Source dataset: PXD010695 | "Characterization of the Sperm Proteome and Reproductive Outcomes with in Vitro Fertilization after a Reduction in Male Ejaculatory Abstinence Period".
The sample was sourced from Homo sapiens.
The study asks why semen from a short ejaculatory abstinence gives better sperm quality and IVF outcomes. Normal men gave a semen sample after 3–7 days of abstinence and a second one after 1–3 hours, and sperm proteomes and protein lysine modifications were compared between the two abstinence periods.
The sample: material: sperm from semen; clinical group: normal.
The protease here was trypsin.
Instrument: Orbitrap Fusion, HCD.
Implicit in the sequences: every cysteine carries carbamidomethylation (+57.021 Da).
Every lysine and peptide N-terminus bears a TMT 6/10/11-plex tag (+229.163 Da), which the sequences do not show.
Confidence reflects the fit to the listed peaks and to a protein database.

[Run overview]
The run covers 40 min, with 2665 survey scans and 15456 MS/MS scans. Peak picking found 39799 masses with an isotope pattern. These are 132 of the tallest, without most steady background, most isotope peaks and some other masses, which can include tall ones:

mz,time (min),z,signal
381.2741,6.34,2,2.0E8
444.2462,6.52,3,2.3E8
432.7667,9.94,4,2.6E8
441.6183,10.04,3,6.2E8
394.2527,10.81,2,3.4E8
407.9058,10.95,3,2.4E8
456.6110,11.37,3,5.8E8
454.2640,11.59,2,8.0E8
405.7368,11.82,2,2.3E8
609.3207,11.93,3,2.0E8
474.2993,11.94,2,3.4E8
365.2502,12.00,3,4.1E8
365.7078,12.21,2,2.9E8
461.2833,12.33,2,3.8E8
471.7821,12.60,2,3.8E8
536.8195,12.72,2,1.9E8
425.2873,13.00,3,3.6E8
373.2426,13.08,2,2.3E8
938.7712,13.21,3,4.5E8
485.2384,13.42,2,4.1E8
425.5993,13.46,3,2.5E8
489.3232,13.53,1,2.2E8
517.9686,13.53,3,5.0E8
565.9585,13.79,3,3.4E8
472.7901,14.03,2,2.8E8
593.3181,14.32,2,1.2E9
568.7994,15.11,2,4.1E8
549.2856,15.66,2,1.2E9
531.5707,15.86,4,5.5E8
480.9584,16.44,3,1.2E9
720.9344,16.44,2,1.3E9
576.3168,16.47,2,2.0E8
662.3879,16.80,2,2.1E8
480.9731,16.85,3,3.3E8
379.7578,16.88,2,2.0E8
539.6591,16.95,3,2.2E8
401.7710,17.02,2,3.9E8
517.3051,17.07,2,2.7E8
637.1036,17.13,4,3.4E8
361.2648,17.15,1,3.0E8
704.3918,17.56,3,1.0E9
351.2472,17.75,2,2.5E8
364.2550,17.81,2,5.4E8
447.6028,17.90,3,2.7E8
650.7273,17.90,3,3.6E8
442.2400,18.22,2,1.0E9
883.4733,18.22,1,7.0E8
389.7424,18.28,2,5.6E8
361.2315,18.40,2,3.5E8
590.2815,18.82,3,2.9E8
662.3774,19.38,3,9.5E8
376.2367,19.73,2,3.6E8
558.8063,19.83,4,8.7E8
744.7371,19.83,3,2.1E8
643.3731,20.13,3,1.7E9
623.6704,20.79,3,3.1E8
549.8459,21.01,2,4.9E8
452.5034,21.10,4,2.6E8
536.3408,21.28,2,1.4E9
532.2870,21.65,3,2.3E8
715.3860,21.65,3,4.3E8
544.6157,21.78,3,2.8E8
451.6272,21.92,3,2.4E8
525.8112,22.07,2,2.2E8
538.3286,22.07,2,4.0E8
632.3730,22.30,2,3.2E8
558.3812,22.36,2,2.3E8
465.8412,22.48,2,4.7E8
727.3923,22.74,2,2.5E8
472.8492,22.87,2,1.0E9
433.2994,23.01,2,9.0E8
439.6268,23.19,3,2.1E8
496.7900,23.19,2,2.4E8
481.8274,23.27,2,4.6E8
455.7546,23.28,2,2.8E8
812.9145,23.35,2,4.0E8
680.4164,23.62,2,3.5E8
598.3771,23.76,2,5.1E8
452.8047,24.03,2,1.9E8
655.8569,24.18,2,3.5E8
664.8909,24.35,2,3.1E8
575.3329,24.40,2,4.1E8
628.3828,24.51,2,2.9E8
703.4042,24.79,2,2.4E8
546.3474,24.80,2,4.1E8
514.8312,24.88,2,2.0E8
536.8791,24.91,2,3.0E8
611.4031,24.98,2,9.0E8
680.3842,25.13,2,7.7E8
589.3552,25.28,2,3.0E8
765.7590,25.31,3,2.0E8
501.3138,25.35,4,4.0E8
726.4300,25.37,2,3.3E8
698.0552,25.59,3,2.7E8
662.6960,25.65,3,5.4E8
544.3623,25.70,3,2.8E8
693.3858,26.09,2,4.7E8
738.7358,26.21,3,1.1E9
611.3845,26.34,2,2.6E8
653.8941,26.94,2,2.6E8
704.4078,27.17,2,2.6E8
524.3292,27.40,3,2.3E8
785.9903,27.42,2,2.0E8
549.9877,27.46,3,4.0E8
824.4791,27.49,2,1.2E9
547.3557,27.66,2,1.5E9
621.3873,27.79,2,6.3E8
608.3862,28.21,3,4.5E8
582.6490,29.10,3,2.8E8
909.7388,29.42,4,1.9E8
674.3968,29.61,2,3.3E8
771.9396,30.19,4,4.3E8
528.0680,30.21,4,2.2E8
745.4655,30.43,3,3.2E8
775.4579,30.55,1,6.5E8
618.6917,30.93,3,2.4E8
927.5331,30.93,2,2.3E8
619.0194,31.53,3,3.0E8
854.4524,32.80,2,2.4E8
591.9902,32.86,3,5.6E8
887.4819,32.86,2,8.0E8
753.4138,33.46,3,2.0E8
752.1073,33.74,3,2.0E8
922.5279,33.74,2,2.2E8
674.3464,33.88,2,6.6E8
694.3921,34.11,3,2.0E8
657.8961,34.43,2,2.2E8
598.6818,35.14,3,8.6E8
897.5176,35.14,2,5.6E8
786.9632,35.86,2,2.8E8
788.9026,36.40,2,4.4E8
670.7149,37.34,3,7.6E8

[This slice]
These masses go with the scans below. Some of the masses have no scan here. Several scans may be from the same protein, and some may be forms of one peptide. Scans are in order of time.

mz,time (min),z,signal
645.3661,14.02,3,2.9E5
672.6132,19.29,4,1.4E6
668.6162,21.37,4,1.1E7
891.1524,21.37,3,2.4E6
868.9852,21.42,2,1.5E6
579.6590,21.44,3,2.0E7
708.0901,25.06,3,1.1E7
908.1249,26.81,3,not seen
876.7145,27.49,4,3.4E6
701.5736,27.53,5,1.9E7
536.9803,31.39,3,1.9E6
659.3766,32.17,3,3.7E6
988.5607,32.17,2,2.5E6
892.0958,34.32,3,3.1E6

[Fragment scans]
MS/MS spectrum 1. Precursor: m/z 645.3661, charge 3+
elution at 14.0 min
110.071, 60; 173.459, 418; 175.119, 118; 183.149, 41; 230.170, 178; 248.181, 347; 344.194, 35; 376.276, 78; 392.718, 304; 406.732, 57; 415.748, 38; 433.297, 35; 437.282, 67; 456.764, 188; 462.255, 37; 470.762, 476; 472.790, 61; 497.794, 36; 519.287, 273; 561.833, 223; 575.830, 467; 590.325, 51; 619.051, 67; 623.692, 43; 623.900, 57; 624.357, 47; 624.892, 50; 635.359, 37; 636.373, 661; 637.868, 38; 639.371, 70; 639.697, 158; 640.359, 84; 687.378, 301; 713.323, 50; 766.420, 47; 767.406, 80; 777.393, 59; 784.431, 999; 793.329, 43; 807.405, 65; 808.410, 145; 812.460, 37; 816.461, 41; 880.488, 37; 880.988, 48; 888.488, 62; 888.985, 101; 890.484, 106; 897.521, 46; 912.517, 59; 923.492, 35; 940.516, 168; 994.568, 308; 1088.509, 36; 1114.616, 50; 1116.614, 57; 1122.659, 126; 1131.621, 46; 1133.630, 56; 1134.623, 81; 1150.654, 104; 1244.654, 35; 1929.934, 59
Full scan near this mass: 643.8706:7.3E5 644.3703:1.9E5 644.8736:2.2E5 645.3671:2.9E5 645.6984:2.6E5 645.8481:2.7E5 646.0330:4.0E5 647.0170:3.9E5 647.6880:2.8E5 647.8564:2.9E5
Labelled peaks: y7 = 784.43, b6^2 = 470.76, b8^2 = 575.83, y9 = 994.57, y7^2 = 392.72, y6 = 687.38, b7^2 = 519.29, whole tag = 230.17, b6 = 940.52, a8 = 1122.66, y1 = 175.12, b8 = 1150.65, y7-NH3 = 767.41, a6 = 912.52, b5^2 = 406.73, b8-NH3 = 1133.63, y5 = 590.33, b14^2 iso1 = 880.99, b9^2 = 624.36, y7-H2O = 766.42, y8 = 897.52, b13^2 = 816.46, b14^2 = 880.49, b5 = 812.46, b6-NH3 = 923.49, y6^2 = 344.19
Sequence: RPNQSQPLPPSSLQR 98%
From: Nicastrin (NCSTN, Q92542)

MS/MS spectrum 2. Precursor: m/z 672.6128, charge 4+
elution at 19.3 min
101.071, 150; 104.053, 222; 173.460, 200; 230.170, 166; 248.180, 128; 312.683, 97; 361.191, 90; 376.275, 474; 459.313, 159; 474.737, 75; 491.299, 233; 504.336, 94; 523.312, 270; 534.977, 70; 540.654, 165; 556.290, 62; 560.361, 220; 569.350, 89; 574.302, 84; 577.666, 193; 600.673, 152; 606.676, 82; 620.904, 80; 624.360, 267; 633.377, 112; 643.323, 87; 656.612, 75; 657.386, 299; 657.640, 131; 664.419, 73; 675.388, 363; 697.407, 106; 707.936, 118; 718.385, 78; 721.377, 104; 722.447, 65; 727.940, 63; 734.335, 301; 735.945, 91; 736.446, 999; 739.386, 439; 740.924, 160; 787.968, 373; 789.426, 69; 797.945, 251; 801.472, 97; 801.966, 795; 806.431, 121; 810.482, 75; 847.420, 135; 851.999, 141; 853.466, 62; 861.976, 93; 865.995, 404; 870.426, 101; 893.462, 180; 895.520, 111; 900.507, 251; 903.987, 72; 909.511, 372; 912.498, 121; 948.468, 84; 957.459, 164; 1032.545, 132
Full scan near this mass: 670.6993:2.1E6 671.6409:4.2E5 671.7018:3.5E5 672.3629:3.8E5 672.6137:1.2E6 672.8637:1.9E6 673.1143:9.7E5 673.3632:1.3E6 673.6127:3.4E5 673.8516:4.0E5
Labelled peaks: b10^2 = 736.45, b11^2 = 801.97, y1 = 376.28, y4 = 739.39, b12^2 = 866.00, b13^2 = 909.51, y4-CH4SO = 675.39, y2 = 523.31, y3 = 624.36, b13-H2O^2 = 900.51, b10^3 = 491.30, imm. M = 104.05, y3-CH4SO = 560.36, b12^3 = 577.67, y6-CH4SO = 893.46, whole tag = 230.17, y6 = 957.46, y2-CH4SO = 459.31, imm. Q = 101.07, b15^2 = 1032.55, y5-CH4SO = 806.43, b9^2 = 707.94, y4-H2O = 721.38, y5 = 870.43, y3^2 = 312.68, y4-H2O^2 = 361.19, b13^3 = 606.68, b7^2 = 620.90, precursor-CH4SO^4 = 656.61, b8^2 = 664.42, b11^3 = 534.98
Sequence: KGRPMVISSGMQSMDTM(ox)K 99%
From: N-acetylneuraminate-9-phosphate synthase (NANS, Q9NR45)

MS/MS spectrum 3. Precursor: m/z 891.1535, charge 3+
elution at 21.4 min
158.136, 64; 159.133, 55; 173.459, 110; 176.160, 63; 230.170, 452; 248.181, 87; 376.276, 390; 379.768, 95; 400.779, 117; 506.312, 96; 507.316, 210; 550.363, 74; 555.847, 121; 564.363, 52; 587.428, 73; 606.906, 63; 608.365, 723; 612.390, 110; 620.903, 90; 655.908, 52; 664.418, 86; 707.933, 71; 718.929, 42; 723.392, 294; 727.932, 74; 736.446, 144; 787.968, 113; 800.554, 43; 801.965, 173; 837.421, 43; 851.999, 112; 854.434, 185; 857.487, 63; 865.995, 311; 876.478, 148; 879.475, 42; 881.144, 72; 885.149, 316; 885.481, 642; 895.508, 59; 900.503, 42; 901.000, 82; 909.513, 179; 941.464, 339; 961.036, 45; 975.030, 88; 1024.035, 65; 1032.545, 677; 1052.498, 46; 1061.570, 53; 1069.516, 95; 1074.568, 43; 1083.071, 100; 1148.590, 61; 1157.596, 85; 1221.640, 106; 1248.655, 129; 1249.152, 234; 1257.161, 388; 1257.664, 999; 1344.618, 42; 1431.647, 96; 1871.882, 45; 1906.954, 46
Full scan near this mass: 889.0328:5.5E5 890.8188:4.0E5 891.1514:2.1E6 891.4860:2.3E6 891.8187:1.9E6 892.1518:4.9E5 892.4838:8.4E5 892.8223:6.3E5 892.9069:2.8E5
Relative to scan 2, this peptide measures about 15.98 Da lighter. Recurring here: that scan's b8^2, b9^2, b10^2, b11^2, b12^2, b13^2, b15^2 and y1. Moved by the same mass: that scan's y2 to 507.32, y3 to 608.37, y4 to 723.39, y5 to 854.43, y6 to 941.46.
Labelled peaks: y3 = 608.37, b15^2 = 1032.55, precursor-NH3^3 = 885.48, whole tag = 230.17, y1 = 376.28, y6 = 941.46, precursor-H2O^3 = 885.15, b12^2 = 866.00, y4 = 723.39, y2 = 507.32, y5 = 854.43, b13^2 = 909.51, b11^2 = 801.97, b10^2 = 736.45, b6-NH3^2 = 555.85, b3^2 = 400.78, b7-NH3^2 = 612.39, b16^2 = 1083.07, b5-NH3^2 = 506.31, y11 = 1431.65, y7 = 1069.52, b7^2 = 620.90, b14^2 = 975.03, b8^2 = 664.42, b13-NH3^2 = 901.00, b10-NH3^2 = 727.93, b1 = 587.43, b9^2 = 707.93, b15-NH3^2 = 1024.04, b12-NH3^2 = 857.49, b17^2 = 1148.59, b8-NH3^2 = 655.91, b6^2 = 564.36, y7-NH3 = 1052.50, y15 = 1871.88, b3 = 800.55, y10 = 1344.62, b13-H2O^2 = 900.50
Sequence: KGRPMVISSGMQSMDTMK 99%
From: N-acetylneuraminate-9-phosphate synthase (NANS, Q9NR45)

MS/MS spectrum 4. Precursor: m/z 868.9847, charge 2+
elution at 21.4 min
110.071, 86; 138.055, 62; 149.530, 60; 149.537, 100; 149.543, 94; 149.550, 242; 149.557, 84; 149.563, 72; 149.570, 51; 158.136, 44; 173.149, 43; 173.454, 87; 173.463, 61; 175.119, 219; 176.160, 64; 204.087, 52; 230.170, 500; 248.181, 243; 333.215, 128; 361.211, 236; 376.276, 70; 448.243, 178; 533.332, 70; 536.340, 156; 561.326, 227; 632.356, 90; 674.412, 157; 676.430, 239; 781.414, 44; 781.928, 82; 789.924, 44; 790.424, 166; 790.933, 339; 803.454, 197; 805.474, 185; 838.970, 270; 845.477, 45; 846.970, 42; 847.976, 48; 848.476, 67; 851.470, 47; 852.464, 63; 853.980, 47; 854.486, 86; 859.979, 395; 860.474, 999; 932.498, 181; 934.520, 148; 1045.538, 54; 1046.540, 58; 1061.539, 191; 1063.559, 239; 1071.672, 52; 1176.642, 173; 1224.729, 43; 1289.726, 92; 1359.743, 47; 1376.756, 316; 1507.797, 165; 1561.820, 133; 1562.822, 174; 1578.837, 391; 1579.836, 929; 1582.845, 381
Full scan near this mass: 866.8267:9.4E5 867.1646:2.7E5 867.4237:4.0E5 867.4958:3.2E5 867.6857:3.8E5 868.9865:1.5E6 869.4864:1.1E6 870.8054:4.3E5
Labelled peaks: precursor-NH3^2 = 860.47, whole tag = 230.17, precursor-H2O^2 = 859.98, y10 = 1376.76, y4 = 676.43, y7 = 1063.56, b1 = 361.21, b3 = 561.33, y1 = 175.12, b5 = 803.45, b7 = 1061.54, y5 = 805.47, b6 = 932.50, b2 = 448.24, y8 = 1176.64, b4 = 674.41, y6 = 934.52, a1 = 333.22, y9 = 1289.73, b10^2 = 781.93, a3 = 533.33, y7-NH3 = 1046.54, y7-H2O = 1045.54, y10-NH3 = 1359.74
Sequence: MSLIEEEGSKR 99%
From: Glycogen phosphorylase, liver form (PYGL, P06737)

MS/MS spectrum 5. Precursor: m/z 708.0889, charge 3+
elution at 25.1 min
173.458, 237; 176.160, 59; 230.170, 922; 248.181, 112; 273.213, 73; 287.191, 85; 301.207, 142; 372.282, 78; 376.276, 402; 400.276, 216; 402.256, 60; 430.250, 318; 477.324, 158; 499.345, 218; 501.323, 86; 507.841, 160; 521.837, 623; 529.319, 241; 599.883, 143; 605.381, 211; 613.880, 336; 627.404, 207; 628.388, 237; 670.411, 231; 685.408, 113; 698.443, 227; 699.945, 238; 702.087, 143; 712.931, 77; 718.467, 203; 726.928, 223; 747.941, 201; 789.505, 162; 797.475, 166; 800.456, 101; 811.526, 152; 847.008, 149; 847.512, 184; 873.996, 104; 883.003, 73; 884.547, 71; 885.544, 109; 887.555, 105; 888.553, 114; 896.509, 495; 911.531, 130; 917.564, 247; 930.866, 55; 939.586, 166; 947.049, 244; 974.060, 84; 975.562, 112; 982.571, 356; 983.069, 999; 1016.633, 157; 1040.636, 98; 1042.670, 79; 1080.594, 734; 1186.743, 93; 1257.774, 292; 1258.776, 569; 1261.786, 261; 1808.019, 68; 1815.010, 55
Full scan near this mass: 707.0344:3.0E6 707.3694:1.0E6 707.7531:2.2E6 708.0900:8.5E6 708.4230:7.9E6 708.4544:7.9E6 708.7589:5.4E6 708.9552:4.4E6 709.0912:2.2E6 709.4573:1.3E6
Labelled peaks: whole tag = 230.17, y7 = 1080.59, b6^2 = 521.84, y5 = 896.51, y1 = 376.28, b8^2 = 613.88, b2 = 430.25, b3 = 529.32, b4 = 628.39, y3 = 670.41, b10^2 = 726.93, y9^2 = 747.94, y11^2 iso1 = 847.51, y10^2 = 797.48, y11^2 = 847.01, precursor-H2O^3 = 702.09, b1 = 301.21, y12^2 = 911.53, b5 = 685.41, b12^2 = 874.00, b11^2 = 800.46, a3 = 501.32, b6 = 1042.67, a1 = 273.21, a2 = 402.26
Sequence: AEVVGKPSPEFFK 99%
From: Phospholysine phosphohistidine inorganic pyrophosphate phosphatase (LHPP, Q9H008)
Probably mixed in: GLVQALQTK (2+), giving b2 = 400.28, y2 = 477.32, b3 = 499.35, y3 = 605.38, b4 = 627.40, b5 = 698.44, y4 = 718.47, y5 = 789.51, b6 = 811.53, y6 = 917.56, b7 = 939.59, y7 = 1016.63, b8 = 1040.64

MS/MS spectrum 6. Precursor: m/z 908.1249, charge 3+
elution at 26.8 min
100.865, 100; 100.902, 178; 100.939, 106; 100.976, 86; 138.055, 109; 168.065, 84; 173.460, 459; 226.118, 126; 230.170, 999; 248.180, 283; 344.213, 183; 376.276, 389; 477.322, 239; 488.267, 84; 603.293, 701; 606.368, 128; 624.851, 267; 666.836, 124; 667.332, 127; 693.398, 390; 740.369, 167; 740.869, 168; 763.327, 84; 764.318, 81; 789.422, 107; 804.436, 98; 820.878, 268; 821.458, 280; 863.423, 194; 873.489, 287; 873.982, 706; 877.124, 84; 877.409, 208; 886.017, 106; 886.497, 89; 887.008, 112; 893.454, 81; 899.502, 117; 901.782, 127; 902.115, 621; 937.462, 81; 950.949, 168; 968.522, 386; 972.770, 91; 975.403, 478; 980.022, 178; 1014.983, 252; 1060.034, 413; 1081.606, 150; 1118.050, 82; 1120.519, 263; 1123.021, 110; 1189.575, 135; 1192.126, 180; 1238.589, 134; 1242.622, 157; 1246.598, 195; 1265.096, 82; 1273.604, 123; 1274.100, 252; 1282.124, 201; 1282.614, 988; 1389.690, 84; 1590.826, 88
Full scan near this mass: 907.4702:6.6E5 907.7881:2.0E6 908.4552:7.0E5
Labelled peaks: nothing assigned
Sequence: not identified

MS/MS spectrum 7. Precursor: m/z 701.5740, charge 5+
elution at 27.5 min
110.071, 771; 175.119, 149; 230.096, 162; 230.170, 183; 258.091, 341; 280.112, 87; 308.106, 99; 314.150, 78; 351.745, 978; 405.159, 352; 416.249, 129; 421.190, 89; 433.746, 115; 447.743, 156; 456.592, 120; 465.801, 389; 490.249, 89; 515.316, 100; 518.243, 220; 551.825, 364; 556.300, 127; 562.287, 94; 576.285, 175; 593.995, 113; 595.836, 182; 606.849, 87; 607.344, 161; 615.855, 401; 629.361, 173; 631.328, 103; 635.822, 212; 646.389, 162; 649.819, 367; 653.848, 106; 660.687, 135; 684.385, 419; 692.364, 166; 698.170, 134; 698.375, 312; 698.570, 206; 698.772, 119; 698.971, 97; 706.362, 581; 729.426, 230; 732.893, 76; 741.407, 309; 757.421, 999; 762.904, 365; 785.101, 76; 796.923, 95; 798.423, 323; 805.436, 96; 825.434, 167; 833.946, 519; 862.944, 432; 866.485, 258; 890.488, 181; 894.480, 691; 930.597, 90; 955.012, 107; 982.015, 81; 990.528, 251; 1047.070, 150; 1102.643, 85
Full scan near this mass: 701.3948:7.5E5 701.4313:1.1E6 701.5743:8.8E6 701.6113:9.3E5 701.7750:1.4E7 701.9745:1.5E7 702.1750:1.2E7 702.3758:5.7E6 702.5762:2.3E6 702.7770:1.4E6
Labelled peaks: b5 = 757.42, y4^2 = 351.75, imm. H = 110.07, b6 = 894.48, b10^2 = 706.36, y13^2 = 833.95, b13^2 = 862.94, y10^2 = 684.39, y9^2 = 615.86, y6^2 = 465.80, b9^2 = 649.82, b11^2 = 762.90, y8^2 = 551.83, internal PCF = 405.16, internal PC = 258.09, b12^2 = 798.42, precursor-NH3^5 iso1 = 698.38, y11^2 = 741.41, a6 = 866.49, y16^2 = 990.53, a5 = 729.43, internal PCFI = 518.24, precursor-NH3^5 iso2 = 698.57, whole tag = 230.17, y14^2 = 890.49, b8^2 = 576.29, b4 = 629.36, y13-NH3^2 = 825.43, internal PC-CO = 230.10, y9-NH3^2 = 607.34, b6^2 = 447.74, y17^2 = 1047.07, y1 = 175.12, y16^3 = 660.69, precursor-NH3^5 = 698.17, b1 = 416.25, y13^3 = 556.30, y10^3 = 456.59, precursor-NH3^5 iso3 = 698.77, y14^3 = 594.00, y15^2 = 955.01, internal PCFII = 631.33, b2 = 515.32, internal CF = 308.11, y12^2 = 805.44, y12-NH3^2 = 796.92, y6 = 930.60, internal CFI = 421.19, internal CF-CO = 280.11, y9-H2O^2 = 606.85, y8 = 1102.64, y16-NH3^2 = 982.02, y19^3 = 785.10, y11-NH3^2 = 732.89
Sequence: WVGGQHPCFIIAEIGQNHQGDLDVAKR 99%
From: N-acetylneuraminate-9-phosphate synthase (NANS, Q9NR45)

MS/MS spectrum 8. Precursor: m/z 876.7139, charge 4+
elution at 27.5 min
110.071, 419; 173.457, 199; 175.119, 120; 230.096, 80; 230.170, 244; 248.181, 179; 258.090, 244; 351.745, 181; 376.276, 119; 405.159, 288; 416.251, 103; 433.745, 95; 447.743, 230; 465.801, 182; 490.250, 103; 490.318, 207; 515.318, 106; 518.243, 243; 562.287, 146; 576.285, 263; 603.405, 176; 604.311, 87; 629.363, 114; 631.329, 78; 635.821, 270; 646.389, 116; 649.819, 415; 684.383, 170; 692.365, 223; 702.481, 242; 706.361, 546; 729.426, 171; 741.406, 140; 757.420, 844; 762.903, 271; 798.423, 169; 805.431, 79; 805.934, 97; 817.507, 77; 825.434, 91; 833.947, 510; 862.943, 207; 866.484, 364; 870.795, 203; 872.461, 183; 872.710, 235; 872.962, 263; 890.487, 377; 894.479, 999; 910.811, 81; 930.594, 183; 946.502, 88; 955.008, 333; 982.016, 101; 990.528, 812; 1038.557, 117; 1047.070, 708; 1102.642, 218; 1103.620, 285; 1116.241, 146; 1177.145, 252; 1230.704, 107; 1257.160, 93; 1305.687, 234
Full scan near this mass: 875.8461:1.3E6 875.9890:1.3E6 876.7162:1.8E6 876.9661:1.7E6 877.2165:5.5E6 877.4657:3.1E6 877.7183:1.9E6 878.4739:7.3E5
The same neutral mass as scan 7, at another charge and at about the same time. Shared peaks include scan 7's y10^2, y11^2, y12^2, y13^2, y14^2, y15^2, y16^2 and y17^2.
Labelled peaks: b6 = 894.48, b5 = 757.42, y16^2 = 990.53, y17^2 = 1047.07, b10^2 = 706.36, y13^2 = 833.95, imm. H = 110.07, b9^2 = 649.82, y14^2 = 890.49, a6 = 866.48, y15^2 = 955.01, internal PCF = 405.16, y18^2 = 1103.62, b11^2 = 762.90, precursor-NH3^4 iso2 = 872.96, b8^2 = 576.29, y19^2 = 1177.15, internal PC = 258.09, whole tag = 230.17, internal PCFI = 518.24, y4 = 702.48, precursor-NH3^4 iso1 = 872.71, y21^2 = 1305.69, b6^2 = 447.74, y8 = 1102.64, b13^2 = 862.94, y21^3 = 870.80, precursor-NH3^4 = 872.46, y6 = 930.59, y6^2 = 465.80, y4^2 = 351.75, a5 = 729.43, y10^2 = 684.38, b12^2 = 798.42, y11^2 = 741.41, y1 = 175.12, y17-NH3^2 = 1038.56, b4 = 629.36, y9 = 1230.70, b2 = 515.32, b1 = 416.25, y16-NH3^2 = 982.02, y12^2 iso1 = 805.93, y20^2 = 1257.16, y13-NH3^2 = 825.43, y15-NH3^2 = 946.50, internal PC-CO = 230.10, y12^2 = 805.43, internal PCFII = 631.33, y5 = 817.51
Sequence: WVGGQHPCFIIAEIGQNHQGDLDVAKR 99%
From: N-acetylneuraminate-9-phosphate synthase (NANS, Q9NR45)

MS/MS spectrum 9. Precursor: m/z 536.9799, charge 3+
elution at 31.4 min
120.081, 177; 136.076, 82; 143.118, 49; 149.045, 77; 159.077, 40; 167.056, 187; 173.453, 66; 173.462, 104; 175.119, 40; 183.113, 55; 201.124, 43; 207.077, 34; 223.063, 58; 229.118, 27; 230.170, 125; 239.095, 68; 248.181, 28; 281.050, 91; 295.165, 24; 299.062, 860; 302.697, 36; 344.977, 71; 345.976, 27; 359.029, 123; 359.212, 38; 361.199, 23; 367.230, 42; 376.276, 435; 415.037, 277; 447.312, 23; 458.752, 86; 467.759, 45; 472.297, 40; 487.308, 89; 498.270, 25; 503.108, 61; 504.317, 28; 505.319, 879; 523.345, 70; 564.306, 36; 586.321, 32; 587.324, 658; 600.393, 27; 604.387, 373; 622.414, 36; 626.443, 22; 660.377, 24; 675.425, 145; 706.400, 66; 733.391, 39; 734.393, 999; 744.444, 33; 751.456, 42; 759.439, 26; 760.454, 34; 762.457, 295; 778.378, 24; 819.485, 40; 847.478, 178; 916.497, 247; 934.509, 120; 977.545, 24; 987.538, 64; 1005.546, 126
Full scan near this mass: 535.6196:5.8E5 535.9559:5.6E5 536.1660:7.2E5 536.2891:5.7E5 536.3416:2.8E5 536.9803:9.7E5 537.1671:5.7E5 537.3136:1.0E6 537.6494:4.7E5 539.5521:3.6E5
Labelled peaks: b4 = 734.39, y2 = 505.32, b3 = 587.32, y1 = 376.28, y3 = 604.39, y5 = 762.46, b6-H2O = 916.50, b5 = 847.48, imm. F = 120.08, y4 = 675.43, b7 = 1005.55, whole tag = 230.17, b6 = 934.51, y2-H2O = 487.31, a4 = 706.40, b7-H2O = 987.54, internal IS-H2O = 183.11, internal IS = 201.12, a5 = 819.49, b2 = 472.30, internal SA = 159.08, b1 = 359.21, y3^2 = 302.70, y5-H2O = 744.44, internal LD = 229.12, a7 = 977.55
Sequence: ELDFISAVEK 99%
From: Serpin B6 (SERPINB6, P35237)

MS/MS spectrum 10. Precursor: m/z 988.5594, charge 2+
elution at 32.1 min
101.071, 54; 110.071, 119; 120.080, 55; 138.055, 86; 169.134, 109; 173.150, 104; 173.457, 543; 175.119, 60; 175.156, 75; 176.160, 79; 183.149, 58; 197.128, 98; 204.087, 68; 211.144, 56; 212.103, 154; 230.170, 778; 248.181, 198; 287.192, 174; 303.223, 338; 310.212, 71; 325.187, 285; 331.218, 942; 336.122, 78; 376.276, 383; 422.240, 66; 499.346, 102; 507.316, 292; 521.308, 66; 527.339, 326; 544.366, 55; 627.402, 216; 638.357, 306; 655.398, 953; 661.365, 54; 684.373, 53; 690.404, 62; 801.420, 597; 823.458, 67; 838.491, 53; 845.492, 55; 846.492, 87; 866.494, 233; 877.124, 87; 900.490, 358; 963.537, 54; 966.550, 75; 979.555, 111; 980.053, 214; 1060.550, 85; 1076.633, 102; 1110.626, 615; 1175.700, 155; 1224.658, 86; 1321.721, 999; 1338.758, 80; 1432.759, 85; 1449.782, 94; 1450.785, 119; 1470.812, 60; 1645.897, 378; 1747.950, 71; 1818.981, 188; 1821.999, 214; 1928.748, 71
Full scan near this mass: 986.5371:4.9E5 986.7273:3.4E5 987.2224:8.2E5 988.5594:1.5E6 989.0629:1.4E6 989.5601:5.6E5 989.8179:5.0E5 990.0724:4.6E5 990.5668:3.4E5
Labelled peaks: y9 = 1321.72, b4 = 655.40, b1 = 331.22, whole tag = 230.17, y7 = 1110.63, y4 = 801.42, y1 = 376.28, y12 = 1645.90, y5 = 900.49, a1 = 303.22, b3 = 527.34, y3 = 638.36, y2 = 507.32, internal PVQ = 325.19, b6 = 866.49, a4 = 627.40, precursor-NH3^2 = 980.05, b9 = 1175.70, internal PN = 212.10, y10 iso1 = 1450.79, precursor-H2O^2 = 979.56, internal PV-CO = 169.13, b8 = 1076.63, a3 = 499.35, internal PV = 197.13, y10 = 1449.78, y8 = 1224.66, y10-NH3 = 1432.76, b10 = 1338.76, internal PIV = 310.21, y12^2 = 823.46, internal PVQP = 422.24, internal PNPIV = 521.31, internal PI-CO = 183.15, internal PI = 211.14, imm. Q = 101.07, y9^2 = 661.37, internal PNPIVY = 684.37
Sequence: TPVQPNPIVYMMK 99%
From: NADH dehydrogenase [ubiquinone] 1 beta subcomplex subunit 10 (NDUFB10, O96000)

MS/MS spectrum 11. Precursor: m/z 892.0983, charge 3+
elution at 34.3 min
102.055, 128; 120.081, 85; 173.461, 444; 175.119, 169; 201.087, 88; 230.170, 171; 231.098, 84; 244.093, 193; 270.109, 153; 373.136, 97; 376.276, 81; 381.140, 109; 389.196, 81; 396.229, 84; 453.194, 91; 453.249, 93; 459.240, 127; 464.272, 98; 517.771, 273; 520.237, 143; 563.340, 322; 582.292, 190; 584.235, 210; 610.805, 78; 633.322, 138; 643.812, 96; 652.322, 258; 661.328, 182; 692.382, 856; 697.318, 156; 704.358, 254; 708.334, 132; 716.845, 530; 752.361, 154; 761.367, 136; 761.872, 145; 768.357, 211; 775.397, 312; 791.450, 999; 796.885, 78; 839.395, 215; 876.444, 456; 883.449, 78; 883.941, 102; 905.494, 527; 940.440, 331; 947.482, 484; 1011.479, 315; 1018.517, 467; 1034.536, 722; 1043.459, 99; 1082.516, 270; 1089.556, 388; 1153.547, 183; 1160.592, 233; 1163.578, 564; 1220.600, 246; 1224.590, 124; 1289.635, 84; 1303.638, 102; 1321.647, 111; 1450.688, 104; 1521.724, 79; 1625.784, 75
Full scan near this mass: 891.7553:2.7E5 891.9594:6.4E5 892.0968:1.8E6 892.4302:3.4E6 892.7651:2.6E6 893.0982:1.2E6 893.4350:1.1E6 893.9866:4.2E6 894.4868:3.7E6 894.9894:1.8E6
Labelled peaks: b5 = 791.45, b4 = 692.38, b7 = 1034.54, b8 = 1163.58, b6 = 905.49, y9-CH4SO = 947.48, y10-CH4SO = 1018.52, y8-CH4SO = 876.44, y11-CH4SO = 1089.56, y8 = 940.44, b3 = 563.34, y9 = 1011.48, y7-CH4SO = 775.40, y10 = 1082.52, y6-CH4SO = 704.36, b9 = 1220.60, y12-CH4SO = 1160.59, y7 = 839.40, y6 = 768.36, y4 = 584.24, internal NE = 244.09, y11 = 1153.55, whole tag = 230.17, y1 = 175.12, y5 = 697.32, y4-CH4SO = 520.24, y5-CH4SO = 633.32, imm. E = 102.06, y12 = 1224.59, b10 = 1321.65, b11 = 1450.69, b10-H2O = 1303.64, b2 = 464.27, internal NEE = 373.14, y3 = 453.19, internal EA = 201.09, imm. F = 120.08, internal TE = 231.10, y13-CH4SO = 1289.64, y3-CH4SO = 389.20, b12 = 1521.72
Sequence: SFVEVNEEGTEAAAATAAIMMM(ox)R 50%; else SFVEVNEEGTEAAAATAAIMM(ox)MR 45%
These differ only in where the modification sits.
From: Serpin B6 (SERPINB6, P35237)

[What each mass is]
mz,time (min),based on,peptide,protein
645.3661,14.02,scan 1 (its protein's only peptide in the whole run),RPNQSQPLPPSSLQR,NCSTN (rests on one peptide)
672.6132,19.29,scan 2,KGRPMVISSGMQSMDTM(ox)K,NANS
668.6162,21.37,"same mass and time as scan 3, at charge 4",KGRPMVISSGMQSMDTMK,NANS
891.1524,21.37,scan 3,KGRPMVISSGMQSMDTMK,NANS
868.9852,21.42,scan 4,MSLIEEEGSKR,PYGL
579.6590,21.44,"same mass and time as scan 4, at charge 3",MSLIEEEGSKR,PYGL
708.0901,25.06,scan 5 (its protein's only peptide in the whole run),AEVVGKPSPEFFK,LHPP (rests on one peptide)
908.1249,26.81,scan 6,unknown,-
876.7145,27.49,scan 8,WVGGQHPCFIIAEIGQNHQGDLDVAKR,NANS
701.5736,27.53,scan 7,WVGGQHPCFIIAEIGQNHQGDLDVAKR,NANS
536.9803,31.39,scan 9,ELDFISAVEK,SERPINB6
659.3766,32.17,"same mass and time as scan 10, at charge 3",TPVQPNPIVYMMK,NDUFB10
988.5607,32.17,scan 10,TPVQPNPIVYMMK,NDUFB10
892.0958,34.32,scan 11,SFVEVNEEGTEAAAATAAIMMM(ox)R (site uncertain),SERPINB6

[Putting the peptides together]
- Scans 2, 3, 7 and 8: 2 peptides of N-acetylneuraminate-9-phosphate synthase (NANS, Q9NR45). These scans cover residues 12-38 and 149-166 of its 359 residues.
- Scans 9 and 11: 2 peptides of Serpin B6 (SERPINB6, P35237). These scans cover residues 120-129 and 319-341 of its 376 residues.